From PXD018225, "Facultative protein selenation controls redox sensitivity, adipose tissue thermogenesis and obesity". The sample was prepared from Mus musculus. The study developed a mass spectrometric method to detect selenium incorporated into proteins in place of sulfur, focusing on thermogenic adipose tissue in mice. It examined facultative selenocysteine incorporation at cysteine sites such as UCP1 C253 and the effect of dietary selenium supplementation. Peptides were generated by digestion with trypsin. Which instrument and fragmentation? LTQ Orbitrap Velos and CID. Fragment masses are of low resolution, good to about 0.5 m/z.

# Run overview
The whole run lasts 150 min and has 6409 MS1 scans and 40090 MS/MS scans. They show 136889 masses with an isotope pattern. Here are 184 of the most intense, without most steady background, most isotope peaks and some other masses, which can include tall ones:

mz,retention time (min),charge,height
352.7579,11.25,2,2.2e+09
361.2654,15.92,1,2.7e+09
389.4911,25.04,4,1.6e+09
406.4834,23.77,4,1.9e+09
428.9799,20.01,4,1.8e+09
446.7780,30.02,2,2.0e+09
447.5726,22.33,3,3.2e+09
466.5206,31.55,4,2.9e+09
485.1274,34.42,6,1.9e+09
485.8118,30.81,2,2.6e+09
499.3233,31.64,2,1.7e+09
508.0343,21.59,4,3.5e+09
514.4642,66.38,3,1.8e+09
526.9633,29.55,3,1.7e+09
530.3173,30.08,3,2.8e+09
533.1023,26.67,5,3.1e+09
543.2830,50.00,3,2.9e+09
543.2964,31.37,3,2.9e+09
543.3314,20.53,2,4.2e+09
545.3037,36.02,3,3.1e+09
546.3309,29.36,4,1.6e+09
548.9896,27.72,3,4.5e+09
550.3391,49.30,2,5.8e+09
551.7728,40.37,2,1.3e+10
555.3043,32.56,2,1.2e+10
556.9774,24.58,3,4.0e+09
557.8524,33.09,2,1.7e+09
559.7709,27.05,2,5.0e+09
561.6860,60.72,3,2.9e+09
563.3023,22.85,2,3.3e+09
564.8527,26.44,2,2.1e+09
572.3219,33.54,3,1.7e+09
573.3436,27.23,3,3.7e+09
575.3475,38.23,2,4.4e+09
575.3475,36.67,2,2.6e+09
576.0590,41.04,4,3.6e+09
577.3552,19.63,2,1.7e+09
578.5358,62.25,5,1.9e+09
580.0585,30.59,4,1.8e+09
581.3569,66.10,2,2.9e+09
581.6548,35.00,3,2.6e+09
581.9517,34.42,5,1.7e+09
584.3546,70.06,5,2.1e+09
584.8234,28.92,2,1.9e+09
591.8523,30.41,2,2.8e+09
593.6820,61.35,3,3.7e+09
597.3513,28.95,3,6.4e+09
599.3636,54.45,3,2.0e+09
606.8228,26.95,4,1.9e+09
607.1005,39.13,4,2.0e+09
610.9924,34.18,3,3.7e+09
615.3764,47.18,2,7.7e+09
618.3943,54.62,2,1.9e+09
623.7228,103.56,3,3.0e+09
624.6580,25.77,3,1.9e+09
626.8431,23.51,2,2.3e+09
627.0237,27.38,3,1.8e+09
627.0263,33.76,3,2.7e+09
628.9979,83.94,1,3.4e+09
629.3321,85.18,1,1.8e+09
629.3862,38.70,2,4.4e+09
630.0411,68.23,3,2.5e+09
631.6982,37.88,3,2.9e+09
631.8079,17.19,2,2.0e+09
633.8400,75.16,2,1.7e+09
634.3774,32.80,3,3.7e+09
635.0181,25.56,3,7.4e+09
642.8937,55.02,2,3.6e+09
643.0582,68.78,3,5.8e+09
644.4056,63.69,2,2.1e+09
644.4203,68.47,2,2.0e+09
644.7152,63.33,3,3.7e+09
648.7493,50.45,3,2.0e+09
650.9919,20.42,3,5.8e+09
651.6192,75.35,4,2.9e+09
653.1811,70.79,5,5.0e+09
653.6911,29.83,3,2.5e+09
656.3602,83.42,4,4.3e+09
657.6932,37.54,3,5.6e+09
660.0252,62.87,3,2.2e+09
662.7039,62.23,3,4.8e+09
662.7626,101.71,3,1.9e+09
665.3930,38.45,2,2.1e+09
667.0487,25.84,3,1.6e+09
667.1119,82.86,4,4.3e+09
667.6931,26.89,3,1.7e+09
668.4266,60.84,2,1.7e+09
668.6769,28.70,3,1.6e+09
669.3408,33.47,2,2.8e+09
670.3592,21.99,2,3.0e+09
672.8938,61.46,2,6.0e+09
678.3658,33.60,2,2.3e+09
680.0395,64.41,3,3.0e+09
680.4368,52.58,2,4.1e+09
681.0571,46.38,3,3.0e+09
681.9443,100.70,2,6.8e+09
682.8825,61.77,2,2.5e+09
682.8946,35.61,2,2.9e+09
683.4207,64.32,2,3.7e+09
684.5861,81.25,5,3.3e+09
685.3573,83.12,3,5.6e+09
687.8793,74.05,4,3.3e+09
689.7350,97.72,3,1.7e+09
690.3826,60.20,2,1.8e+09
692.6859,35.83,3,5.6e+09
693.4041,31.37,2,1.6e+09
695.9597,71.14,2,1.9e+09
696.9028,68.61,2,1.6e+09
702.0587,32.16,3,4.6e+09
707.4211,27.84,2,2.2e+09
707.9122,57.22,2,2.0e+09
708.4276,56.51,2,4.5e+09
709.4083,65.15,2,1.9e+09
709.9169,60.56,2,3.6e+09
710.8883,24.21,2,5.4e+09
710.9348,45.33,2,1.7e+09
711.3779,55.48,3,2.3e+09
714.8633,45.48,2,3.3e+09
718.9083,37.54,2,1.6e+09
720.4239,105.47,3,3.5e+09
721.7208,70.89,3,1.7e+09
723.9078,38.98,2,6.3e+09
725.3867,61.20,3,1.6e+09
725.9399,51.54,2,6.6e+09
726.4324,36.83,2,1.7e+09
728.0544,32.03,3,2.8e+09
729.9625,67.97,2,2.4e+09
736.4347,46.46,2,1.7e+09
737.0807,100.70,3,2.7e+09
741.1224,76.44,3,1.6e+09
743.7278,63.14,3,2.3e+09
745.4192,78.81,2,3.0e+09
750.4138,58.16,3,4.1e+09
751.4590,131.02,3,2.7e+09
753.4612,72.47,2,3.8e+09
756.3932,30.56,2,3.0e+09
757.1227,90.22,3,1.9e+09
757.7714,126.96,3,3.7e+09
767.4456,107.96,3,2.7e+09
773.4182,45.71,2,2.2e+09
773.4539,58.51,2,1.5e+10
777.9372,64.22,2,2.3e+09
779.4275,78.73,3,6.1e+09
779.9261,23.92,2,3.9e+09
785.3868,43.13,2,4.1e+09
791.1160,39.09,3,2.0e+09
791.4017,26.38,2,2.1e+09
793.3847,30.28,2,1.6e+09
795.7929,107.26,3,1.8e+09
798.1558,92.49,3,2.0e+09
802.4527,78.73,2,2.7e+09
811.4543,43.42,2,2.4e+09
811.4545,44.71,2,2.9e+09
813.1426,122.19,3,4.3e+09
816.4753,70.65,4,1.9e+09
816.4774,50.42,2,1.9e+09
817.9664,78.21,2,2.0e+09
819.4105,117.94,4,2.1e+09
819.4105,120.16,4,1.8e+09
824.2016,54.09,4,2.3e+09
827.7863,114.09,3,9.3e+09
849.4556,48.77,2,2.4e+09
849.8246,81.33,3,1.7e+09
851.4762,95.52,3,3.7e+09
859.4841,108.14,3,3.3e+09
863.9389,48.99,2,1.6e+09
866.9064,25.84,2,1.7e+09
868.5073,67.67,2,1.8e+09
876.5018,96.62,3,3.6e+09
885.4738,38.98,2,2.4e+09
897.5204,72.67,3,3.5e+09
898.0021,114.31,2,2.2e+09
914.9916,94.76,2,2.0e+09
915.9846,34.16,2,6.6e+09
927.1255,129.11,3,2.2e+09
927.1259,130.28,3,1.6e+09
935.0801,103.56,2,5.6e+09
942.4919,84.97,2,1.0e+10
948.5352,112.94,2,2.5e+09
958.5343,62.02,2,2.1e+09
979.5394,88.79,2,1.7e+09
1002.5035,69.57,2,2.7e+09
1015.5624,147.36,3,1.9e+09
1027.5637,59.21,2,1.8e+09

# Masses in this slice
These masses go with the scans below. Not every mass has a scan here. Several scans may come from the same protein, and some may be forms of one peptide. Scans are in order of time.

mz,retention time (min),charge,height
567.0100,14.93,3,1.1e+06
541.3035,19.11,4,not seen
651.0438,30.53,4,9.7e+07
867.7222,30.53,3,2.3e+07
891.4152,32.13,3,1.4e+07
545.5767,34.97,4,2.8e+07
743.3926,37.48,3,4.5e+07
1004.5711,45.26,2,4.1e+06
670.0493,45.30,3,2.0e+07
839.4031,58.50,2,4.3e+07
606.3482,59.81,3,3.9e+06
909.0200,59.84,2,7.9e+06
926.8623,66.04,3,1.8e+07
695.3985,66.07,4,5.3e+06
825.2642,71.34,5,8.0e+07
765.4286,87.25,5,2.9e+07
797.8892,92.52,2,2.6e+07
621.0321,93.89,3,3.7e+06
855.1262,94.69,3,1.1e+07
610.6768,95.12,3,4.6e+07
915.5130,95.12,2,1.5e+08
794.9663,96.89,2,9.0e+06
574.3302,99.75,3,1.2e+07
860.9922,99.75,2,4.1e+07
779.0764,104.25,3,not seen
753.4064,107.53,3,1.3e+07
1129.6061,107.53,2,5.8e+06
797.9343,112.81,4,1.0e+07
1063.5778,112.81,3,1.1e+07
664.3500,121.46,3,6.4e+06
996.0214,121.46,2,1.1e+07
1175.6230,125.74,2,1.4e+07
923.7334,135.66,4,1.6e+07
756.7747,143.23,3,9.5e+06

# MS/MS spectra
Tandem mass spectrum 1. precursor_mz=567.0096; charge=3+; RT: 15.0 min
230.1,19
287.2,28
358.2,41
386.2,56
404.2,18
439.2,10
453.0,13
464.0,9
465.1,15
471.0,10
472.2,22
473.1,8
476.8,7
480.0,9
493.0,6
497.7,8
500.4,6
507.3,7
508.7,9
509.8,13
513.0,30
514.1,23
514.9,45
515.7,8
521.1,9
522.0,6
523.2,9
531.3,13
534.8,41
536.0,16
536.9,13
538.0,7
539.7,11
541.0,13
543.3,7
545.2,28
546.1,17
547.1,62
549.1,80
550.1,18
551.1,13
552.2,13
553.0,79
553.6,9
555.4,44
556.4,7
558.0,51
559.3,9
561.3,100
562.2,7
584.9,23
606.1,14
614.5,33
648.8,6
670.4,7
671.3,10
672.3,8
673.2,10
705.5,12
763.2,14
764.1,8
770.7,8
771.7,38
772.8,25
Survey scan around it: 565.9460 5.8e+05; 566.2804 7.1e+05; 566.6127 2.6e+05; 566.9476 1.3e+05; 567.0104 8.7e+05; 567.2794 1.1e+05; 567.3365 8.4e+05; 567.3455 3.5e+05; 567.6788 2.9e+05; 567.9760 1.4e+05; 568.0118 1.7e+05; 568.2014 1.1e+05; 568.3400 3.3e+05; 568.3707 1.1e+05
Peak assignments: 480.0 = y8++, 558.0 = y9++ +R, 614.5 = y10++ +L, 472.2 = b2+ +(tmt)-LE, 497.7 = b6++, 763.2 = b11++, 705.5 = y6+ or b10-H2O++, 561.3 = precursor-H2O+++, 473.1 = b2+ M+1
Suggested sequence: (tmt)-LELRPRPHQAPR, 0.60; else none of these, 0.40

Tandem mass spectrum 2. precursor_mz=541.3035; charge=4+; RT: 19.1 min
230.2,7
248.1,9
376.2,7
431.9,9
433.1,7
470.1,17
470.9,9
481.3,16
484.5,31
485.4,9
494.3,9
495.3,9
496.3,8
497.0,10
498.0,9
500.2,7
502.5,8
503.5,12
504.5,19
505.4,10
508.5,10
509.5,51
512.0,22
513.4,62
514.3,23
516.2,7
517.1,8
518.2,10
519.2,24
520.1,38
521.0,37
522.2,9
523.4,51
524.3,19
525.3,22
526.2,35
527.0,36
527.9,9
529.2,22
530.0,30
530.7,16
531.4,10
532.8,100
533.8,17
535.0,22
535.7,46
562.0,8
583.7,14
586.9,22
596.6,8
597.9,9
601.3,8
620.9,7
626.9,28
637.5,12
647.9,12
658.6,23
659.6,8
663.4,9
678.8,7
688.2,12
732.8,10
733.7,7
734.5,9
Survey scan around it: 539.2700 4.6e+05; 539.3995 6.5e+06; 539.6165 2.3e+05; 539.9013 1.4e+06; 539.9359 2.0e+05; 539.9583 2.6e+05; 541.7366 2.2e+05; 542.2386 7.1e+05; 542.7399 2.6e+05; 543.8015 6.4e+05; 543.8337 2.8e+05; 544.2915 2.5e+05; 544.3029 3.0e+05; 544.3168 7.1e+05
Peak assignments: nothing assigned
Suggested sequence: no reliable match

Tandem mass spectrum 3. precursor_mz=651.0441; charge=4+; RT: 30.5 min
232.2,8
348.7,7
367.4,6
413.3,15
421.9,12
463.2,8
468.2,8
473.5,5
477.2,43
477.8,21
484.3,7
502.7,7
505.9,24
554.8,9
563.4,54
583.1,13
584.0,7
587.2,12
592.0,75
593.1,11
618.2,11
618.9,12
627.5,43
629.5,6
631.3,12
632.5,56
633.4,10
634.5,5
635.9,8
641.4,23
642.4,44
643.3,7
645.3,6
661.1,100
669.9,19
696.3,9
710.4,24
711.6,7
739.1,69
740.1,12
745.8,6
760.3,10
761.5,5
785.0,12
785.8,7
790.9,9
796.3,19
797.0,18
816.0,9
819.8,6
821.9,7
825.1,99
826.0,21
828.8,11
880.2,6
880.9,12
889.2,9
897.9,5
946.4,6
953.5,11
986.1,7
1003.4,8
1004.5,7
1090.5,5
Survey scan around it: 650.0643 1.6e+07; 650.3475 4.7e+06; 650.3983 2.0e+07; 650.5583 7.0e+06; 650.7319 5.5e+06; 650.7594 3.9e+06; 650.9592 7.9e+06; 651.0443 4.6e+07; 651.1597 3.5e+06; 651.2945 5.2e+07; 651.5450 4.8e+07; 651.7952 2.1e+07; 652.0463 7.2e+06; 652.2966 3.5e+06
Peak assignments: 232.2 = y2+ +GR, 484.3 = y4+ +HD, 631.3 = y5+ +F, 760.3 = y6+ +E, 946.4 = y7+ +W, 1003.4 = y8+ +G, 632.5 = y10++ +PY, 661.1 = y11++ +G, 710.4 = y12++ +V, 739.1 = y13++ +G, 796.3 = y14++ +D, 825.1 = y15++ +G, 889.2 = y16++ +Q, 745.8 = y19+++ +TC(nem)E, 367.4 = b1+ +(tmt)-H, 468.2 = b2+ +T, 696.3 = b3+ +C(nem), 348.7 = b3++, 413.3 = b4++ +E, 477.2 = b5++ +Q, 505.9 = b6++ +G, 563.4 = b7++ +D, 592.0 = b8++ +G, 641.4 = b9++ +V, 669.9 = b10++ +G, 828.8 = b13++ +PYG, 986.1 = b15++ +WE, 816.0 = y15-H2O++, 790.9 = b12-H2O++ or b18+++, 953.5 = b5+ or y17++, 761.5 = y6+ M+1
Suggested sequence: (tmt)-HTC(nem)EQGDGVGPYGWEFHDGR, 0.99

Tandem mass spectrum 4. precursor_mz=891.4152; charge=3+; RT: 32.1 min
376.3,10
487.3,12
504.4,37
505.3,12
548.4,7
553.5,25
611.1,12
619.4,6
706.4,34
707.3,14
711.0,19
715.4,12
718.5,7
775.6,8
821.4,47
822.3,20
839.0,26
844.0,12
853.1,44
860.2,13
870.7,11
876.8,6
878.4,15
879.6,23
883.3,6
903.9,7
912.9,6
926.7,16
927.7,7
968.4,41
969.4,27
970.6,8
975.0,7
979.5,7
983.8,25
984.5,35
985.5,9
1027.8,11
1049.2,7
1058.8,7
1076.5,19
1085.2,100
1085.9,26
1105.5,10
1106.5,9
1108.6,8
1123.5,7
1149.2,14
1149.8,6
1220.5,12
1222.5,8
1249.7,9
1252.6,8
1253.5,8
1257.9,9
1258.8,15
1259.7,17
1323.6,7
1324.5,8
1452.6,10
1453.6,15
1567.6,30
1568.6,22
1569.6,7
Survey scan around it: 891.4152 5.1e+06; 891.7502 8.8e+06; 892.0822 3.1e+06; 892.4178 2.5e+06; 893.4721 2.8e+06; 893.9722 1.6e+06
Peak assignments: 376.3 = y1+ +K(tmt), 504.4 = y2+ +Q, 619.4 = y3+ +D, 706.4 = y4+ +S, 821.4 = y5+ +D, 968.4 = y6+ +F, 1105.5 = y7+ +H, 553.5 = y7++, 1220.5 = y8+ +D, 711.0 = y10++ +AE, 979.5 = y15++, 715.4 = b4+, 878.4 = b5+ +Y, 1123.5 = b8+ +SGT, 1252.6 = b9+ +E, 1323.6 = b10+ +A, 1452.6 = b11+ +E, 1567.6 = b12+ +D, 853.1 = b13++ +H, 926.7 = b14++ +F, 983.8 = b15++ +D, 1027.8 = b16++ +S, 1085.2 = b17++ +D, 1149.2 = b18++ +Q, 487.3 = y2-NH3+, 844.0 = b13-H2O++, 975.0 = b15-H2O++, 775.6 = y11++ or b12-H2O++, 505.3 = y2+ M+1, 707.3 = y4+ M+1, 822.3 = y5+ M+1, 969.4 = y6+ M+1, 1253.5 = b9+ M+1, 1568.6 = b12+ M+1
Suggested sequence: (tmt)-C(nem)VSAYSGTEAEDHFDSDQK(tmt), 0.99

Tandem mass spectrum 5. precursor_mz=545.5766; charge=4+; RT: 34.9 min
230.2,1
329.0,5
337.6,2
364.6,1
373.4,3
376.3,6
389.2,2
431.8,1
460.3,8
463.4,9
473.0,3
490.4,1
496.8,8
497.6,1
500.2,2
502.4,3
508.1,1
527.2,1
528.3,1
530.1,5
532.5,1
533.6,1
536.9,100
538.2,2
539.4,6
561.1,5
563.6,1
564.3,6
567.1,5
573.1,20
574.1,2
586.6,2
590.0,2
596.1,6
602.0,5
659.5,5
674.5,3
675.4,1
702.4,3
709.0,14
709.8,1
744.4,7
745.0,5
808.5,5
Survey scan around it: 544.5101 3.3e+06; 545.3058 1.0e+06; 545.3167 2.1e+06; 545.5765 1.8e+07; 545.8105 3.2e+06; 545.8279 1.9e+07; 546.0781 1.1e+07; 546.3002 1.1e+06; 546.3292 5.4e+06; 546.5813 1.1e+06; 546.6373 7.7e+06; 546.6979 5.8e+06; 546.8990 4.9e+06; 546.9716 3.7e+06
Peak assignments: 376.3 = y1+ +K(tmt), 463.4 = y2+ +S, 564.3 = y3+ +T, 709.0 = b12++, 744.4 = b13++ +A, 496.8 = b13+++, 808.5 = b14++ +Q, 573.1 = b15+++ +T
Suggested sequence: (tmt)-ALVVHIHGGGFVAQTSK(tmt), 0.99

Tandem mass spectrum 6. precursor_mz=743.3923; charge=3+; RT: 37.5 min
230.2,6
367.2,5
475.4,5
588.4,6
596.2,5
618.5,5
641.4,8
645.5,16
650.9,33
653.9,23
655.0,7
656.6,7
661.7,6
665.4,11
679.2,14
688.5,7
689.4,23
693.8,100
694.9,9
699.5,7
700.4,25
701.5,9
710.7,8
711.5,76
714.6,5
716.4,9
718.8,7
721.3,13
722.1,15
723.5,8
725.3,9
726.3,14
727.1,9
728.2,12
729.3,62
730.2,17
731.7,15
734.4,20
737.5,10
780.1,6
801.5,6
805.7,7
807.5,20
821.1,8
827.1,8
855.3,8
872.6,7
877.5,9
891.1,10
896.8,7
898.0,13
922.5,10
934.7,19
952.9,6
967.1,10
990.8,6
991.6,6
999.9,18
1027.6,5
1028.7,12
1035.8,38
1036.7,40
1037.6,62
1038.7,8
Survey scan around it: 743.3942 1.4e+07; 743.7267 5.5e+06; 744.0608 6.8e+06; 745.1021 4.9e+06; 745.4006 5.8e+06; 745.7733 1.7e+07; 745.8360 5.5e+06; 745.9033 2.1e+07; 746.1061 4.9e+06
Peak assignments: 807.5 = y5+, 922.5 = y6+ +D, 1037.6 = y7+ +D, 679.2 = y9++ +YR, 714.6 = y10++ +A, 821.1 = y13++ +GVG, 877.5 = y14++ +L, 934.7 = y15++ +N, 475.4 = b2+ +(tmt)-MN, 588.4 = b3+ +L, 645.5 = b4+ +G, 801.5 = b6+ +VG, 872.6 = b7+ +A, 1035.8 = b8+ +Y, 653.9 = b10++ +RD, 711.5 = b11++ +D, 650.9 = b14+++ +NGK(tmt), 618.5 = y3-H2O+, 737.5 = precursor-H2O+++, 1038.7 = y7+ M+1
Suggested sequence: (tmt)-MNLGVGAYRDDNGK(tmt)PY, 0.99

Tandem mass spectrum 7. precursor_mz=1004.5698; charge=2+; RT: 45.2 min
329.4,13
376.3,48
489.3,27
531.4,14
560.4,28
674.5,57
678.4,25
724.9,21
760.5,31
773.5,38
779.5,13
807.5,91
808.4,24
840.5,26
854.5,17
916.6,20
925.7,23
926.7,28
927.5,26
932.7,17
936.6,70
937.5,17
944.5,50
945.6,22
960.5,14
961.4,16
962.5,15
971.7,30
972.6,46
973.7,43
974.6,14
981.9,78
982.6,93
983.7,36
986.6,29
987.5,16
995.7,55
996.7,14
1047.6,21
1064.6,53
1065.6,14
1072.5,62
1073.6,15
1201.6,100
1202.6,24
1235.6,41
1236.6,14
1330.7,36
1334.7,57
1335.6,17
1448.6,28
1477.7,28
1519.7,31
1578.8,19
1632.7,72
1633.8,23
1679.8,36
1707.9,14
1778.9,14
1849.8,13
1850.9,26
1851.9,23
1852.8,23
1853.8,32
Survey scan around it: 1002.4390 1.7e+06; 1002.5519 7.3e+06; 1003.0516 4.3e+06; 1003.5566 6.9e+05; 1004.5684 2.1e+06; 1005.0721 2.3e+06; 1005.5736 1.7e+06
Peak assignments: 376.3 = y1+ +K(tmt), 489.3 = y2+ +I, 560.4 = y3+ +A, 674.5 = y4+ +N, 773.5 = y5+ +V, 936.6 = y6+ +Y, 1064.6 = y7+ +Q, 1201.6 = y8+ +H, 1330.7 = y9+ +E, 1477.7 = y10+ +F, 1578.8 = y11+ +T, 1679.8 = y12+ +T, 840.5 = y12++, 531.4 = b3+ +(tmt)-VTT, 678.4 = b4+ +F, 807.5 = b5+ +E, 944.5 = b6+ +H, 1072.5 = b7+ +Q, 1235.6 = b8+ +Y, 1334.7 = b9+ +V, 1448.6 = b10+ +N, 724.9 = b10++, 1519.7 = b11+ +A, 760.5 = b11++, 1632.7 = b12+ +I, 1047.6 = y7-NH3+, 779.5 = a5+, 995.7 = precursor-H2O++, 808.4 = b5+ M+1, 937.5 = y6+ M+1, 945.6 = b6+ M+1, 1065.6 = y7+ M+1, 1073.6 = b7+ M+1, 1202.6 = y8+ M+1, 1236.6 = b8+ M+1, 1335.6 = b9+ M+1, 1633.8 = b12+ M+1
Suggested sequence: (tmt)-VTTFEHQYVNAIK(tmt), 0.99

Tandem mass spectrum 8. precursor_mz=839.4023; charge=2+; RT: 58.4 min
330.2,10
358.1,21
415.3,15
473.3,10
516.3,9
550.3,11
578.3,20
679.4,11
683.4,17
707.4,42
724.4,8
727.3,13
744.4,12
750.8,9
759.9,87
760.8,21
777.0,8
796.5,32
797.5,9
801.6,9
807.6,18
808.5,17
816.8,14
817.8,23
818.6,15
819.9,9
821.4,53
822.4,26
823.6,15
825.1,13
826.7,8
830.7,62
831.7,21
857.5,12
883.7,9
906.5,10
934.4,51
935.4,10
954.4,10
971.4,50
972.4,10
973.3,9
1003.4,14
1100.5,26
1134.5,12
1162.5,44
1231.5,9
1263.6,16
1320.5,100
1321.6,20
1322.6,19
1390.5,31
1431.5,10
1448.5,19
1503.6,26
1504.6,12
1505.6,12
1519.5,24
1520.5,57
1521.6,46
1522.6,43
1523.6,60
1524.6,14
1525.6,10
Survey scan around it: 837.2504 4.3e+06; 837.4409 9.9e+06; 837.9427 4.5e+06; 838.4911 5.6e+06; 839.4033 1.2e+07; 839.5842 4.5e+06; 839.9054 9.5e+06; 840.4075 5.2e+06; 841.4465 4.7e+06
Peak assignments: 516.3 = y3+ +C(nem)LR, 744.4 = y4+ +C(nem), 857.5 = y5+ +L, 971.4 = y6+ +N, 1100.5 = y7+ +E, 1263.6 = y8+ +Y, 1320.5 = y9+ +G, 358.1 = b1+ +(tmt)-Q, 415.3 = b2+ +G, 578.3 = b3+ +Y, 707.4 = b4+ +E, 821.4 = b5+ +N, 934.4 = b6+ +L, 1162.5 = b7+ +C(nem), 1390.5 = b8+ +C(nem), 1503.6 = b9+ +L, 727.3 = y4-NH3+, 330.2 = a1+, 550.3 = a3+, 679.4 = a4+, 906.5 = a6+, 1134.5 = a7+, 830.7 = precursor-H2O++, 822.4 = b5+ M+1, 935.4 = b6+ M+1, 972.4 = y6+ M+1, 1321.6 = y9+ M+1, 1504.6 = b9+ M+1
Suggested sequence: (tmt)-QGYENLC(nem)C(nem)LR, 0.99

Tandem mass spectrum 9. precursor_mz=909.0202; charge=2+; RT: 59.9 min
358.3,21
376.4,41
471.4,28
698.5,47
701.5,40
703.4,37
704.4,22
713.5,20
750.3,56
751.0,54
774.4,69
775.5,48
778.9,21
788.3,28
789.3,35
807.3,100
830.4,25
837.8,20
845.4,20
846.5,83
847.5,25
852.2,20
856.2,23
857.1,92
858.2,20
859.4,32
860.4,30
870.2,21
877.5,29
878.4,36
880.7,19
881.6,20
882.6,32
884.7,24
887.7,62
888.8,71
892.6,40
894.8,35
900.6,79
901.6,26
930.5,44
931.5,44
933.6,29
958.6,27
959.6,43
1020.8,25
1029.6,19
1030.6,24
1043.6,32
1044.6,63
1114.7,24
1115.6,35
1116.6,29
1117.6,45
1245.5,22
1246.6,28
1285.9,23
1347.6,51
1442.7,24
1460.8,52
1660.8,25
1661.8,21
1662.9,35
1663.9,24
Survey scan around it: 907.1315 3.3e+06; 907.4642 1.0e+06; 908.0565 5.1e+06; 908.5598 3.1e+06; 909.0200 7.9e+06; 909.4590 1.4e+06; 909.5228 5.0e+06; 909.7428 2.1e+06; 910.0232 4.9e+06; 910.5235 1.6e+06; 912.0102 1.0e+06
Peak assignments: 376.4 = y1+ +K(tmt), 703.4 = y3+ +C(nem)V, 774.4 = y4+ +A, 887.7 = y5+ +I, 958.6 = y6+ +A, 1029.6 = y7+ +A, 1116.6 = y8+ +S, 358.3 = b1+ +(tmt)-Q, 471.4 = b2+ +L, 701.5 = b4+ +TE, 859.4 = b6+ +SA, 930.5 = b7+ +A, 1043.6 = b8+ +I, 1114.7 = b9+ +A, 1442.7 = y11-NH3+, 704.4 = y3+ M+1
Suggested sequence: (tmt)-QLTESAAIAC(nem)VK(tmt), 0.99

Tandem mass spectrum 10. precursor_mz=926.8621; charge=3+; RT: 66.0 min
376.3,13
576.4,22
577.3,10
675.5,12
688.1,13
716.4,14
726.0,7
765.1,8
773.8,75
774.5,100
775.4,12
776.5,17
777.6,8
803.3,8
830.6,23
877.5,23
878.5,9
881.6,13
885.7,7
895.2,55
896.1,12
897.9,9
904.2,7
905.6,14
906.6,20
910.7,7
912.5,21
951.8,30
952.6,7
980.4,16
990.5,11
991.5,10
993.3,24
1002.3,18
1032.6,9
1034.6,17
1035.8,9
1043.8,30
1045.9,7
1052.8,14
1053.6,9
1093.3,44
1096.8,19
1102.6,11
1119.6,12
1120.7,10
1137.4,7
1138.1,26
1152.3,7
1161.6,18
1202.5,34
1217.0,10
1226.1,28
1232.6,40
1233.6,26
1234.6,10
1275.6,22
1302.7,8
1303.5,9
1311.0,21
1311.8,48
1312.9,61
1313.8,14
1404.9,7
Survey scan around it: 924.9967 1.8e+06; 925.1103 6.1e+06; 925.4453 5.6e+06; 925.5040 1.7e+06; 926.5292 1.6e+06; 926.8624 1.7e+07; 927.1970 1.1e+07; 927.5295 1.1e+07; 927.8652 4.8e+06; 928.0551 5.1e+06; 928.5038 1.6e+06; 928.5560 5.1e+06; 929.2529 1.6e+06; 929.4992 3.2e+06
Peak assignments: 376.3 = y1+ +K(tmt), 576.4 = y3+ +AE, 675.5 = y4+ +V, 776.5 = y5+ +T, 877.5 = y6+ +T, 990.5 = y7+ +L, 1119.6 = y8+ +E, 1232.6 = y9+ +L, 1404.9 = y11+ +GD, 881.6 = y12++ +K(tmt), 1096.8 = y16++, 1161.6 = y17++ +E, 1226.1 = y18++ +E, 803.3 = b5+, 688.1 = b8++ +ITK(tmt), 773.8 = b10++ +GD, 830.6 = b11++ +L, 895.2 = b12++ +E, 951.8 = b13++ +L, 1002.3 = b14++ +T, 1052.8 = b15++ +T, 1138.1 = b17++ +VA, 1202.5 = b18++ +E, 1152.3 = y17-H2O++, 765.1 = b10-H2O++, 1093.3 = b16-H2O++, 716.4 = b4+ or b9++, 1102.6 = y8-NH3+ or b16++, 577.3 = y3+ M+1, 777.6 = y5+ M+1, 878.5 = y6+ M+1, 1120.7 = y8+ M+1, 1233.6 = y9+ M+1
Suggested sequence: (tmt)-VEEESITK(tmt)GDLELTTVAEK(tmt), 0.99

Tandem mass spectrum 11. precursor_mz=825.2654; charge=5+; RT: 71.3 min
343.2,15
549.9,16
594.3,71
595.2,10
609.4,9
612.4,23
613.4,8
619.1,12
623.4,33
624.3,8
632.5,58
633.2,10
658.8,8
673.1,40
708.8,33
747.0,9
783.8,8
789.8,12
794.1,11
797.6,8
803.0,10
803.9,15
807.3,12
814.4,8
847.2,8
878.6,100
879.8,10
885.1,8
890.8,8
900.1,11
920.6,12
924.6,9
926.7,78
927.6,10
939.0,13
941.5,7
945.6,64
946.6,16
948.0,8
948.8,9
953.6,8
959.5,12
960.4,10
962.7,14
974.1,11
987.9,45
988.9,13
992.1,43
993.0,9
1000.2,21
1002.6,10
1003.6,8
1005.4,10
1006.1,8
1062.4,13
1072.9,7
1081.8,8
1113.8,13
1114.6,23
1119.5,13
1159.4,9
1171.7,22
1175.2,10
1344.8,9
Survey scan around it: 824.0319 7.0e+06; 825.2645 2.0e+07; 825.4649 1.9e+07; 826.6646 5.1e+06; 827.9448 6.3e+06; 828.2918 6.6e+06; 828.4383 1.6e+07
Peak assignments: 619.1 = y11++, 797.6 = y12++ +K(tmt), 847.2 = y13++ +V, 890.8 = y14++ +S, 948.0 = y15++ +D, 632.5 = y15+++, 1062.4 = y17++ +LD, 708.8 = y17+++, 1119.5 = y18++ +D, 747.0 = y18+++, 789.8 = y19+++ +Q, 926.7 = y22+++ +PWQ, 343.2 = b1+ +(tmt)-L, 612.4 = b4+ +PGD, 549.9 = b6++ +K(tmt)E, 623.4 = b7++ +F, 1344.8 = b8+ +V, 673.1 = b8++, 814.4 = b10++ +PW, 878.6 = b11++ +Q, 1000.2 = b13++ +QD, 1171.7 = b16++ +LDD, 962.7 = b19+++ +SVK(tmt), 594.3 = b4-H2O+, 1081.8 = b6-NH3+, 941.5 = a5+, 595.2 = b4-H2O+ M+1, 613.4 = b4+ M+1
Suggested sequence: (tmt)-LPGDK(tmt)EFVPWQQDLDDSVK(tmt)PAQQARPTVIR via the M+1 peak, 0.98

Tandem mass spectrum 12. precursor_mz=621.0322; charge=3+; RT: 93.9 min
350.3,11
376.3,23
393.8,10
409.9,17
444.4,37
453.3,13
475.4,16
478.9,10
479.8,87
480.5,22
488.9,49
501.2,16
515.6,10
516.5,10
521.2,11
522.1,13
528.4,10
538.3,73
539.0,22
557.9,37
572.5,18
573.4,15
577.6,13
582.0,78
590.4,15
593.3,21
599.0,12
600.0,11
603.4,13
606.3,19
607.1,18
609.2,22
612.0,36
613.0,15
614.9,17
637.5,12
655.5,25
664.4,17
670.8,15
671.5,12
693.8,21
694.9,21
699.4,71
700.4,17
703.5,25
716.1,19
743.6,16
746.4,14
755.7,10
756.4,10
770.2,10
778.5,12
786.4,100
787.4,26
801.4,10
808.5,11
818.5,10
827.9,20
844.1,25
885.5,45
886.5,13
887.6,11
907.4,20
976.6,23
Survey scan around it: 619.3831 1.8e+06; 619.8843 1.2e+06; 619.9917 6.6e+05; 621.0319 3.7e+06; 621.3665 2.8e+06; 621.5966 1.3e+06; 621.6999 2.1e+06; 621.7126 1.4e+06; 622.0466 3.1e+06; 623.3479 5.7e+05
Peak assignments: 699.4 = y6+, 786.4 = y7+ +S, 393.8 = y7++, 885.5 = y8+ +V, 478.9 = y9++ +A, 655.5 = b4+, 818.5 = b5+ +Y, 976.6 = b7+ +SA, 488.9 = b7++, 538.3 = b8++ +V, 582.0 = b9++ +S, 844.1 = b14++, 637.5 = b4-H2O+, 801.4 = b5-NH3+, 479.8 = b7-H2O++, 700.4 = y6+ M+1, 886.5 = y8+ M+1
Suggested sequence: (tmt)-LAQLYSAVSPNSLIR, 0.90

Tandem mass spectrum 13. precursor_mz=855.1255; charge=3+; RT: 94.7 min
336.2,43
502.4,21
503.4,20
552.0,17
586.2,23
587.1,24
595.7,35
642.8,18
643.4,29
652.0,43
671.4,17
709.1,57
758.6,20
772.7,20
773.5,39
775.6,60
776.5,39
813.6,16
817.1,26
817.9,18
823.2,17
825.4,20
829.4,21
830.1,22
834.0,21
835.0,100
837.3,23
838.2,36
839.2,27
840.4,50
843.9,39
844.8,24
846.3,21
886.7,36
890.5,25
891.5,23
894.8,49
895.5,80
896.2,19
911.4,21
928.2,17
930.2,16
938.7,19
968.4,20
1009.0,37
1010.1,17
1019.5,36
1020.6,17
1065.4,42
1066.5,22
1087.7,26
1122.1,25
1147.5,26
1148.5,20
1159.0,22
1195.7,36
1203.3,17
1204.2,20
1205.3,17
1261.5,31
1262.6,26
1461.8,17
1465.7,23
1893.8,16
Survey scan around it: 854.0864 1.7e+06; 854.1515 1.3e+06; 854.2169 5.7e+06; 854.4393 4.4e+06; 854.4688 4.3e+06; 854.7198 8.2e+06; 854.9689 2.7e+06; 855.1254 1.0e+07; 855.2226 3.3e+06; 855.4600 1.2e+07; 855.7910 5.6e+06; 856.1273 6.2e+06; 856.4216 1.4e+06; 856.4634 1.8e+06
Peak assignments: 775.6 = y6+, 890.5 = y7+ +D, 1019.5 = y8+ +E, 1147.5 = y9+ +Q, 1261.5 = y10+ +N, 1461.8 = y12+ +SL, 838.2 = y14++ +NV, 671.4 = b4+, 336.2 = b4++, 502.4 = b7++ +SMN, 552.0 = b8++ +V, 595.7 = b9++ +S, 652.0 = b10++ +L, 709.1 = b11++ +N, 837.3 = b13++ +QE, 894.8 = b14++ +D, 1065.4 = b17++ +LNL, 1122.1 = b18++ +L, 642.8 = b10-H2O++, 776.5 = y6+ M+1, 1020.6 = y8+ M+1, 1148.5 = y9+ M+1, 1262.6 = y10+ M+1
Suggested sequence: (tmt)-GRLDSMNVSLNQEDLNLLFR, 0.99

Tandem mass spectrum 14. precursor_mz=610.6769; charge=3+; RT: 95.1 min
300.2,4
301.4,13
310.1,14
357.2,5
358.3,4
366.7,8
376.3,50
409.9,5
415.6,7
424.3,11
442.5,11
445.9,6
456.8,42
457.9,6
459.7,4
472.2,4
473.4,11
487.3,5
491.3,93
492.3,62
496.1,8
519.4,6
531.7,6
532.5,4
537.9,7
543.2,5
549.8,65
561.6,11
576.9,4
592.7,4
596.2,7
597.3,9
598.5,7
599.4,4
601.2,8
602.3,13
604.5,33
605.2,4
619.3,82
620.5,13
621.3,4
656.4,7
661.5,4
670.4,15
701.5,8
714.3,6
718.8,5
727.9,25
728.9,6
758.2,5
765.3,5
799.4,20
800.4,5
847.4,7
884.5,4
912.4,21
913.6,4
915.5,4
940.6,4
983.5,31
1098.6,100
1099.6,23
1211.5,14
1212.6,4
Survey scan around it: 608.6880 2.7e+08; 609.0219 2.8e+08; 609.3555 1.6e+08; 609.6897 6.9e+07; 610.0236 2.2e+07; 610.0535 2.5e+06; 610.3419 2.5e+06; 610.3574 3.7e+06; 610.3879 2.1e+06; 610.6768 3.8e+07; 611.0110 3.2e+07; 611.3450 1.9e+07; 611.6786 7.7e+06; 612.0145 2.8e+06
Peak assignments: 376.3 = y1+ +K(tmt), 491.3 = y2+ +D, 619.3 = y3+ +Q, 310.1 = y3++, 366.7 = y4++ +L, 847.4 = y5+ +D, 459.7 = y6++ +A, 670.4 = b3+ +(tmt)-VLC(nem), 799.4 = b4+ +E, 912.4 = b5+ +L, 456.8 = b5++, 983.5 = b6+ +A, 1098.6 = b7+ +D, 549.8 = b7++, 1211.5 = b8+ +L, 727.9 = b10++ +QD, 602.3 = y3-NH3+, 597.3 = b8-H2O++, 718.8 = b10-H2O++, 424.3 = y5++ or b2-H2O+, 620.5 = y3+ M+1, 800.4 = b4+ M+1, 913.6 = b5+ M+1, 1099.6 = b7+ M+1, 1212.6 = b8+ M+1
Suggested sequence: (tmt)-VLC(nem)ELADLQDK(tmt), 0.99

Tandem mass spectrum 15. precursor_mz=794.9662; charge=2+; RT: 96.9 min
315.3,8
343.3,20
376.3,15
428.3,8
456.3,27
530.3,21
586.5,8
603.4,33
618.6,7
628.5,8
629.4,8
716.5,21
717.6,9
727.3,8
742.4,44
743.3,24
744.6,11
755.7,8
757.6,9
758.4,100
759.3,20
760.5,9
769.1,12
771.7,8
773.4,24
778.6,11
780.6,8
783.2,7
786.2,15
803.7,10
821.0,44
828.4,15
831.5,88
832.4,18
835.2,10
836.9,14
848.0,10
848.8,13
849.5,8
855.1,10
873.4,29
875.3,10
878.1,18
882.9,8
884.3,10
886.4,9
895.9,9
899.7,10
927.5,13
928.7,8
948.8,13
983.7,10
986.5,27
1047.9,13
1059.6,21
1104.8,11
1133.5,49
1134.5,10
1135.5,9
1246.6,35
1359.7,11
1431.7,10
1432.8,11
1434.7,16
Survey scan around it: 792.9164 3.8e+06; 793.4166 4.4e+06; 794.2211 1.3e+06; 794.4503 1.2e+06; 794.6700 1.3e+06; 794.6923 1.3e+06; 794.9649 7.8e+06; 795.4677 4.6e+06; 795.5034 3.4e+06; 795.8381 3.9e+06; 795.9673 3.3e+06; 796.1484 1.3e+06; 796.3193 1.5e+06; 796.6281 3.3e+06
Peak assignments: 376.3 = y1+ +K(tmt), 530.3 = y3+ +PG, 758.4 = y4+ +C(nem), 873.4 = y5+ +D, 986.5 = y6+ +I, 1133.5 = y7+ +F, 1246.6 = y8+ +I, 343.3 = b1+ +(tmt)-L, 456.3 = b2+ +I, 603.4 = b3+ +F, 716.5 = b4+ +I, 831.5 = b5+ +D, 1059.6 = b6+ +C(nem), 315.3 = a1+, 428.3 = a2+, 786.2 = precursor-H2O++, 717.6 = b4+ M+1, 759.3 = y4+ M+1, 832.4 = b5+ M+1, 1134.5 = y7+ M+1
Suggested sequence: (tmt)-LIFIDC(nem)PGK(tmt), 0.99

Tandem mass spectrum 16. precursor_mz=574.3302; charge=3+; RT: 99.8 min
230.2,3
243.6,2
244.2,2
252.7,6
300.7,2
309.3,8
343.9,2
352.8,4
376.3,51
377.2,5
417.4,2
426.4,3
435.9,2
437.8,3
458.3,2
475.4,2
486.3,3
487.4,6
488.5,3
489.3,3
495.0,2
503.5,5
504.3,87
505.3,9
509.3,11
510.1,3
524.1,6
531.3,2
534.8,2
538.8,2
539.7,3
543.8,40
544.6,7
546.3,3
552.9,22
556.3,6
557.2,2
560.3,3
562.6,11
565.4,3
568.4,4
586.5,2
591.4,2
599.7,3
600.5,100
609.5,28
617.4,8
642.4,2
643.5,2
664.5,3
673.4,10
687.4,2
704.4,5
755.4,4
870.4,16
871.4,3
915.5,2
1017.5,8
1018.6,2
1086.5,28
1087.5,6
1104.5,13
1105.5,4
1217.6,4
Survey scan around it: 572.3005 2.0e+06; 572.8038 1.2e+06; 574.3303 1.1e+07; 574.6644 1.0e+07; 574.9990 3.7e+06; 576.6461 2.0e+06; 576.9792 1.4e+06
Peak assignments: 376.3 = y1+ +K(tmt), 504.3 = y2+ +Q, 252.7 = y2++, 617.4 = y3+ +L, 309.3 = y3++, 704.4 = y4+ +S, 352.8 = y4++, 426.4 = y5++ +F, 642.4 = b3+ +(tmt)-IAC(nem), 755.4 = b4+ +L, 870.4 = b5+ +D, 1017.5 = b6+ +F, 509.3 = b6++, 1104.5 = b7+ +S, 552.9 = b7++, 1217.6 = b8+ +L, 609.5 = b8++, 673.4 = b9++ +Q, 486.3 = y2-H2O+, 487.4 = y2-NH3+, 1086.5 = b7-H2O+, 543.8 = b7-H2O++, 600.5 = b8-H2O++, 377.2 = y1+ M+1, 505.3 = y2+ M+1, 871.4 = b5+ M+1, 1018.6 = b6+ M+1, 1087.5 = b7-H2O+ M+1, 1105.5 = b7+ M+1
Suggested sequence: (tmt)-IAC(nem)LDFSLQK(tmt), 0.99

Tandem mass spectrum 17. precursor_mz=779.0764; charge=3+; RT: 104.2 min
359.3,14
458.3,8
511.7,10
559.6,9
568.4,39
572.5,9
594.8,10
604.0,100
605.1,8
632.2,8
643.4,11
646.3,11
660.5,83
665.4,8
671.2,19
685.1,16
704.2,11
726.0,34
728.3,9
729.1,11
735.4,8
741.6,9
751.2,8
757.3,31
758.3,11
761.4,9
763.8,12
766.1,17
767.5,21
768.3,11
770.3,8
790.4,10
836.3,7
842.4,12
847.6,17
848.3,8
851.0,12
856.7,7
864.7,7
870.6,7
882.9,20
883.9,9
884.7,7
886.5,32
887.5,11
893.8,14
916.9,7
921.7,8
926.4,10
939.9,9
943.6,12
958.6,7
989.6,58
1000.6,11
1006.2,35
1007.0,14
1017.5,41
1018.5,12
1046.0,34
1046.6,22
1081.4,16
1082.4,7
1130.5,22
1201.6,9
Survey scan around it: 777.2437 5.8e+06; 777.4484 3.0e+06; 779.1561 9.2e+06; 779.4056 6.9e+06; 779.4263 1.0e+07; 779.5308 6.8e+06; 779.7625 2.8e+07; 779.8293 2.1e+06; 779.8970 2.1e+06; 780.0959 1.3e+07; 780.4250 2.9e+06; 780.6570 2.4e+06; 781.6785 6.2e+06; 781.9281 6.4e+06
Peak assignments: nothing assigned
Suggested sequence: not identified

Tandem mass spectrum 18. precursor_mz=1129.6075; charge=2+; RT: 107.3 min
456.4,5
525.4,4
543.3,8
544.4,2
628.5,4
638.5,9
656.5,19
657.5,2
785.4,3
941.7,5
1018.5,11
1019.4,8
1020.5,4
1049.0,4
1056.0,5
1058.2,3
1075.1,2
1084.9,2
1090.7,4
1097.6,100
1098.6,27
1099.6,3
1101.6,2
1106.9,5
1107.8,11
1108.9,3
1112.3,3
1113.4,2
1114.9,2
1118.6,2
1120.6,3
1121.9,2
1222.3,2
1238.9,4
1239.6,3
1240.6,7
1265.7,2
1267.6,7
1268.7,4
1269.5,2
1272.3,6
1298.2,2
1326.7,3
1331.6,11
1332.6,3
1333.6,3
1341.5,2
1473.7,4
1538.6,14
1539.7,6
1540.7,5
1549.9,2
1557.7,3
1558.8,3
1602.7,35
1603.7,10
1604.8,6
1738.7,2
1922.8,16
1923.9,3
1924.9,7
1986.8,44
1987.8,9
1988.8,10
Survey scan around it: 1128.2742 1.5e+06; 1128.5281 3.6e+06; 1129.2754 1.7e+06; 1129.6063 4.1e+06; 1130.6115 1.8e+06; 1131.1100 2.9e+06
Peak assignments: 785.4 = y7+, 1602.7 = y14+, 456.4 = b2+ +(tmt)-LL, 543.3 = b3+ +S, 656.5 = b4+ +L, 1326.7 = b10+, 1473.7 = b11+ +M(ox), 1986.8 = b16+, 525.4 = b3-H2O+, 638.5 = b4-H2O+, 628.5 = a4+, 1120.6 = precursor-H2O++, 544.4 = b3+ M+1, 657.5 = b4+ M+1, 1603.7 = y14+ M+1, 1987.8 = b16+ M+1
Suggested sequence: (tmt)-LLSLPPEAFEM(ox)PLTSDPR, 0.90

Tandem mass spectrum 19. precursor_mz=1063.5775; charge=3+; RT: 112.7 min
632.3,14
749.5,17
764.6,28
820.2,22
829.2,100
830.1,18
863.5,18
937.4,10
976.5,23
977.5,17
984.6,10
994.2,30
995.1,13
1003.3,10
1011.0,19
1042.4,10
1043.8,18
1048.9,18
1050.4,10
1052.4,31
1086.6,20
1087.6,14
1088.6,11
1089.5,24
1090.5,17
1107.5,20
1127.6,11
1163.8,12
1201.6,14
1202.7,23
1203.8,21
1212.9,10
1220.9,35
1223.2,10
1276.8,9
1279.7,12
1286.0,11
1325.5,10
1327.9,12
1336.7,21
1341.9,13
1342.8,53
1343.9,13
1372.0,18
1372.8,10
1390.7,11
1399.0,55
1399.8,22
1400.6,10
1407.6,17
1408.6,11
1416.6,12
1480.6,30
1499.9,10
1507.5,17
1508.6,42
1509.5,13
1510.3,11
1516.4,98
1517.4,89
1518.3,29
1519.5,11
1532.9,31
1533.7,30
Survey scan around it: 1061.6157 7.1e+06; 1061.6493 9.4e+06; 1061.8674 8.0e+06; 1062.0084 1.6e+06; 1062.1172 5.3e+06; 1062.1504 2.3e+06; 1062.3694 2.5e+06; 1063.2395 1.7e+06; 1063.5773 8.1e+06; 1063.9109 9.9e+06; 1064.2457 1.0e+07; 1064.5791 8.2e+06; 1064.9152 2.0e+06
Peak assignments: 632.3 = y4+, 1086.6 = y7+ +C(nem)LI, 1201.6 = y8+ +D, 764.6 = y11++ +LGR, 829.2 = y12++ +E, 994.2 = y15++ +NTD, 1050.4 = y16++ +I, 1163.8 = y18++ +LI, 1220.9 = y19++ +N, 1399.0 = y22++ +INE, 749.5 = b4+, 863.5 = b5+ +N, 976.5 = b6+ +L, 1089.5 = b7+ +I, 1202.7 = b8+ +I, 1532.9 = b11+ +NTD, 1052.4 = b16++, 1372.0 = b21++, 977.5 = b6+ M+1, 1087.6 = y7+ M+1, 1090.5 = b7+ M+1, 1203.8 = b8+ M+1, 1533.7 = b11+ M+1
Suggested sequence: (tmt)-YINENLIINTDELGRDC(nem)LINAAK(tmt), 0.99

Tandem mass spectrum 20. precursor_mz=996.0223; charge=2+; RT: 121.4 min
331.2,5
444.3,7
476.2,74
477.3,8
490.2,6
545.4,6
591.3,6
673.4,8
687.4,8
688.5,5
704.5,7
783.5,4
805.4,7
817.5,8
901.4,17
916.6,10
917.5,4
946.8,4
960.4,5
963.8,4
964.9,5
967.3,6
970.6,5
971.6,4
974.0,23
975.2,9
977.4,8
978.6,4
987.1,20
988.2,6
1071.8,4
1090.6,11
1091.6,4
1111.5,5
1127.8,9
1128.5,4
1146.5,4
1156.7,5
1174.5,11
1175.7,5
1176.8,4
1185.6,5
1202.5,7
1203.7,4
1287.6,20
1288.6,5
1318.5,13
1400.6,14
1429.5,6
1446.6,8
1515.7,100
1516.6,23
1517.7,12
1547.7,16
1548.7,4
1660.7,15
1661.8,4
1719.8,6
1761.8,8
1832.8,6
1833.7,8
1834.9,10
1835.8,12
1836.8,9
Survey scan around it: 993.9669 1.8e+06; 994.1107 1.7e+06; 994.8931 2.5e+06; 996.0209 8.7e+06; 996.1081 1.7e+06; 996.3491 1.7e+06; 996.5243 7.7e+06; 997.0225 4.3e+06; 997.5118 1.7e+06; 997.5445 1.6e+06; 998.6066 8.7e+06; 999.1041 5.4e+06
Peak assignments: 476.2 = y4+, 591.3 = y5+ +D, 704.5 = y6+ +L, 817.5 = y7+ +L, 1090.6 = y9+ +SW, 1318.5 = y10+ +C(nem), 1446.6 = y11+ +Q, 1547.7 = y12+ +T, 1660.7 = y13+ +L, 331.2 = b1+ +(tmt)-T, 444.3 = b2+ +L, 545.4 = b3+ +T, 673.4 = b4+ +Q, 901.4 = b5+ +C(nem), 1174.5 = b7+ +SW, 1287.6 = b8+ +L, 1400.6 = b9+ +L, 1515.7 = b10+ +D, 1719.8 = b12+ +GF, 687.4 = y6-NH3+, 1429.5 = y11-NH3+, 1156.7 = b7-H2O+, 960.4 = a6+, 1146.5 = a7+, 987.1 = precursor-H2O++, 477.3 = y4+ M+1, 1091.6 = y9+ M+1, 1175.7 = b7+ M+1, 1288.6 = b8+ M+1, 1516.6 = b10+ M+1, 1548.7 = y12+ M+1, 1661.8 = y13+ M+1
Suggested sequence: (tmt)-TLTQC(nem)SWLLDGFPR, 0.99

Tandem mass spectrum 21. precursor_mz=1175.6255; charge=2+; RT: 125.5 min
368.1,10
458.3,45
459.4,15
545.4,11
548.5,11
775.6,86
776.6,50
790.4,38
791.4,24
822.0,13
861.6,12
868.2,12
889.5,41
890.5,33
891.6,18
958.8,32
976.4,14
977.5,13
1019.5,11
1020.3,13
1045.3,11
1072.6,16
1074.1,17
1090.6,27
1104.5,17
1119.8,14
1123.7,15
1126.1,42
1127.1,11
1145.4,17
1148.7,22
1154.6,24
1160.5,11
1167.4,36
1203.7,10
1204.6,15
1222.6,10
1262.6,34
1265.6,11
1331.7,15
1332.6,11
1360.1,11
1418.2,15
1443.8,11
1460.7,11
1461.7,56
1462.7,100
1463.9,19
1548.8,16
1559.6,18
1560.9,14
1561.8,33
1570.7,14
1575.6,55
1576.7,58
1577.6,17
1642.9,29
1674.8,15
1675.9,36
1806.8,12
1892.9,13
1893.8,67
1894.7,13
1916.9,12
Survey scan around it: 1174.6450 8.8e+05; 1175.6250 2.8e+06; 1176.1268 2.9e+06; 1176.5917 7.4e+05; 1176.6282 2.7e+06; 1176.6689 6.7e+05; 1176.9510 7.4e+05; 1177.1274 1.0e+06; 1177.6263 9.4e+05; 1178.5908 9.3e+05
Against scan 13, this peptide measures about 213.12 Da lighter. The peaks in common include scan 13's y6+, y8+ and y12+. Shifted by that mass: that scan's b4+ to 458.3 (b2+ here).
Peak assignments: 548.5 = y4+, 775.6 = y6+ +LN, 1019.5 = y8+ +ED, 1461.7 = y12+, 1560.9 = y13+ +V, 1674.8 = y14+ +N, 1892.9 = y16+ +SM, 458.3 = b2+ +(tmt)-LD, 545.4 = b3+ +S, 790.4 = b5+ +MN, 889.5 = b6+ +V, 976.4 = b7+ +S, 1203.7 = b9+ +LN, 1331.7 = b10+ +Q, 1460.7 = b11+ +E, 1575.6 = b12+ +D, 1072.6 = b8-NH3+, 1443.8 = y12-H2O+ or b11-NH3+, 1167.4 = precursor-NH3++, 459.4 = b2+ M+1, 776.6 = y6+ M+1, 791.4 = b5+ M+1, 1332.6 = b10+ M+1, 1576.7 = b12+ M+1
Suggested sequence: (tmt)-LDSMNVSLNQEDLNLLFR, 0.98

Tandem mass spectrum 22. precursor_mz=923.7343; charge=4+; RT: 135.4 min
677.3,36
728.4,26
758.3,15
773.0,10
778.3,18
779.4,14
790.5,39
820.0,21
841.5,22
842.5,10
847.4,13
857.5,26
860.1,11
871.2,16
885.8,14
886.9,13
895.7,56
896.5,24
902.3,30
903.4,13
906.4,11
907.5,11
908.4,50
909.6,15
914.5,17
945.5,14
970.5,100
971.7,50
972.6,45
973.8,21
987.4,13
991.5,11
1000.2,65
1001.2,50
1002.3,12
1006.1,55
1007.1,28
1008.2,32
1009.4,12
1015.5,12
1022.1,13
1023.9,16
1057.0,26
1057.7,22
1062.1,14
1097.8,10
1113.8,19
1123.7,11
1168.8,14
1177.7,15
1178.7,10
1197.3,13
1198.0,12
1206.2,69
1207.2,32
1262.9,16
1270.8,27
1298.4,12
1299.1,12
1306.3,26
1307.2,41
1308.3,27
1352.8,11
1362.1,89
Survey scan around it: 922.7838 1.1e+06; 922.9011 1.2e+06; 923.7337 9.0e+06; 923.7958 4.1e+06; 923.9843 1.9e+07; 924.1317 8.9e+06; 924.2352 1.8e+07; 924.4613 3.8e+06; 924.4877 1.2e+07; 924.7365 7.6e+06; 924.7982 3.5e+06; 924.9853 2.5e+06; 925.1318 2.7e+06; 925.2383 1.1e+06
Peak assignments: 677.3 = y6+, 778.3 = y7+ +T, 1000.2 = y18++, 1057.0 = y19++ +L, 1113.8 = y20++ +L, 1177.7 = y21++ +Q, 1206.2 = y22++ +G, 1262.9 = y23++ +L, 1362.1 = y25++ +PT, 908.4 = y25+++, 728.4 = b5+, 841.5 = b6+ +L, 970.5 = b7+ +E, 1097.8 = b19++, 895.7 = b23+++, 1006.1 = b26+++ +TET, 1008.2 = y9+ or y28+++, 842.5 = b6+ M+1
Suggested sequence: (tmt)-EQALGLEPTLGQLLGVAHHFDLDTETPANGYR, 0.99

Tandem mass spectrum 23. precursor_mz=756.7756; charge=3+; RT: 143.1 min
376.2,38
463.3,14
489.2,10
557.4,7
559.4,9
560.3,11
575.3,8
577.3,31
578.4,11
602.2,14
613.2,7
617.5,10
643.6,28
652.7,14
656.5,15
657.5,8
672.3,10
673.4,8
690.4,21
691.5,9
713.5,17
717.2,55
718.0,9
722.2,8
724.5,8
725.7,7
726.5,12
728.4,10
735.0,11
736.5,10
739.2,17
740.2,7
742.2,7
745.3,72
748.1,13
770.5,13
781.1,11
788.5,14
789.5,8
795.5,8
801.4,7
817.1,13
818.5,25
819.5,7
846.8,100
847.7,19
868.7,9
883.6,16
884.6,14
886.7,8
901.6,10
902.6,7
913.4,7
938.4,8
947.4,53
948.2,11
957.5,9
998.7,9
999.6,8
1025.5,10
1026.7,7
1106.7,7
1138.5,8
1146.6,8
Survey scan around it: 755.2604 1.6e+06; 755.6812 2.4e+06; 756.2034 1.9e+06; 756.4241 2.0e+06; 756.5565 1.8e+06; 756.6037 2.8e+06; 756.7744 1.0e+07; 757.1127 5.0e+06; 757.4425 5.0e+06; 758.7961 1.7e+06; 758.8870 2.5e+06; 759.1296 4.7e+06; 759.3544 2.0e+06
Peak assignments: 376.2 = y1+ +K(tmt), 463.3 = y2+ +S, 577.3 = y3+ +N, 690.4 = y4+ +L, 818.5 = y5+ +Q, 770.5 = b5+, 883.6 = b6+ +L, 998.7 = b7+ +D, 652.7 = b10++ +FGT, 846.8 = b13++ +FQL, 947.4 = b15++ +NS, 559.4 = y3-H2O+, 560.3 = y3-NH3+, 801.4 = y5-NH3+, 1106.7 = y8-NH3+, 717.2 = b11-H2O++, 781.1 = b12-H2O++, 578.4 = y3+ M+1, 691.5 = y4+ M+1, 819.5 = y5+ M+1
Suggested sequence: (tmt)-SNLLILDFGTFQLNSK(tmt), 0.99

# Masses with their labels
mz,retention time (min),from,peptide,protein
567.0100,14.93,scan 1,(tmt)-LELRPRPHQAPR (uncertain),"Lipe, if the peptide is right"
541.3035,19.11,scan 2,no label,-
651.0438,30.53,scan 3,(tmt)-HTC(nem)EQGDGVGPYGWEFHDGR,Mogs
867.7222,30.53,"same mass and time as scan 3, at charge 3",(tmt)-HTC(nem)EQGDGVGPYGWEFHDGR,Mogs
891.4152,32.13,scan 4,(tmt)-C(nem)VSAYSGTEAEDHFDSDQK(tmt),Lipe
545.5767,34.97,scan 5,(tmt)-ALVVHIHGGGFVAQTSK(tmt),Lipe
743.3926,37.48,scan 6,(tmt)-MNLGVGAYRDDNGK(tmt)PY,Got2
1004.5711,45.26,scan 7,(tmt)-VTTFEHQYVNAIK(tmt),Gna11
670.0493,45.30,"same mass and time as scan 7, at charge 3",(tmt)-VTTFEHQYVNAIK(tmt),Gna11
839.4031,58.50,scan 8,(tmt)-QGYENLC(nem)C(nem)LR,Bud31
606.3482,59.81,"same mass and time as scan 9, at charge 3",(tmt)-QLTESAAIAC(nem)VK(tmt),Nf1
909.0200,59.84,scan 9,(tmt)-QLTESAAIAC(nem)VK(tmt),Nf1
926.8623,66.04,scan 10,(tmt)-VEEESITK(tmt)GDLELTTVAEK(tmt),a variant or close relative of Clip1
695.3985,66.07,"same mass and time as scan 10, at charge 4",(tmt)-VEEESITK(tmt)GDLELTTVAEK(tmt),a variant or close relative of Clip1
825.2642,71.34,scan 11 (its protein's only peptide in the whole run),(tmt)-LPGDK(tmt)EFVPWQQDLDDSVK(tmt)PAQQARPTVIR via the M+1 peak,Prkab2 (rests on one peptide)
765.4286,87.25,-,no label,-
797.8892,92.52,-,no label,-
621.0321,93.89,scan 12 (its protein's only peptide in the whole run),(tmt)-LAQLYSAVSPNSLIR,Trpm4 (rests on one peptide)
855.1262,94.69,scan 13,(tmt)-GRLDSMNVSLNQEDLNLLFR,Vps13c
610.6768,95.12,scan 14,(tmt)-VLC(nem)ELADLQDK(tmt),Tcp1
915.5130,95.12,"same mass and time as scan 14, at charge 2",(tmt)-VLC(nem)ELADLQDK(tmt),Tcp1
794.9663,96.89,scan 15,(tmt)-LIFIDC(nem)PGK(tmt),Nf1
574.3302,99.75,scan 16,(tmt)-IAC(nem)LDFSLQK(tmt),Tcp1
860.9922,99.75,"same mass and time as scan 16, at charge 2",(tmt)-IAC(nem)LDFSLQK(tmt),Tcp1
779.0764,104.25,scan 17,no label,-
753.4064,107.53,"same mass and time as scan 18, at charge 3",(tmt)-LLSLPPEAFEM(ox)PLTSDPR,Lipe
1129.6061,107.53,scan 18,(tmt)-LLSLPPEAFEM(ox)PLTSDPR,Lipe
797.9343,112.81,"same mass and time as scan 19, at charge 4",(tmt)-YINENLIINTDELGRDC(nem)LINAAK(tmt),Tcp1
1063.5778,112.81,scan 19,(tmt)-YINENLIINTDELGRDC(nem)LINAAK(tmt),Tcp1
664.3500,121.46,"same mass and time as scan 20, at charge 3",(tmt)-TLTQC(nem)SWLLDGFPR,Ak3
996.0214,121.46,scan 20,(tmt)-TLTQC(nem)SWLLDGFPR,Ak3
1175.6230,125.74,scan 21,(tmt)-LDSMNVSLNQEDLNLLFR,Vps13c
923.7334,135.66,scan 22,(tmt)-EQALGLEPTLGQLLGVAHHFDLDTETPANGYR,Lipe
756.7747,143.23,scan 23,(tmt)-SNLLILDFGTFQLNSK(tmt),Vps13c

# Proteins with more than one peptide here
- Scans 4, 5, 18 and 22: 4 peptides of Hormone-sensitive lipase (Lipe, P54310). These scans cover residues 42-73, 266-283, 343-359 and 481-499 of its 759 residues. Scan 1 may belong here too.
- Scans 9 and 15: 2 peptides of Neurofibromin (Nf1, Q04690). These scans cover residues 315-326 and 1708-1716 of its 2841 residues.
- Scans 13, 21 and 23: 3 peptides of Intermembrane lipid transfer protein VPS13C (Vps13c, Q8BX70). These scans cover residues 710-725 and 1344-1363 of its 3748 residues.
- Scans 14, 16 and 19: 3 peptides of T-complex protein 1 subunit alpha (Tcp1, P11983). These scans cover residues 74-84, 131-153 and 234-243 of its 556 residues.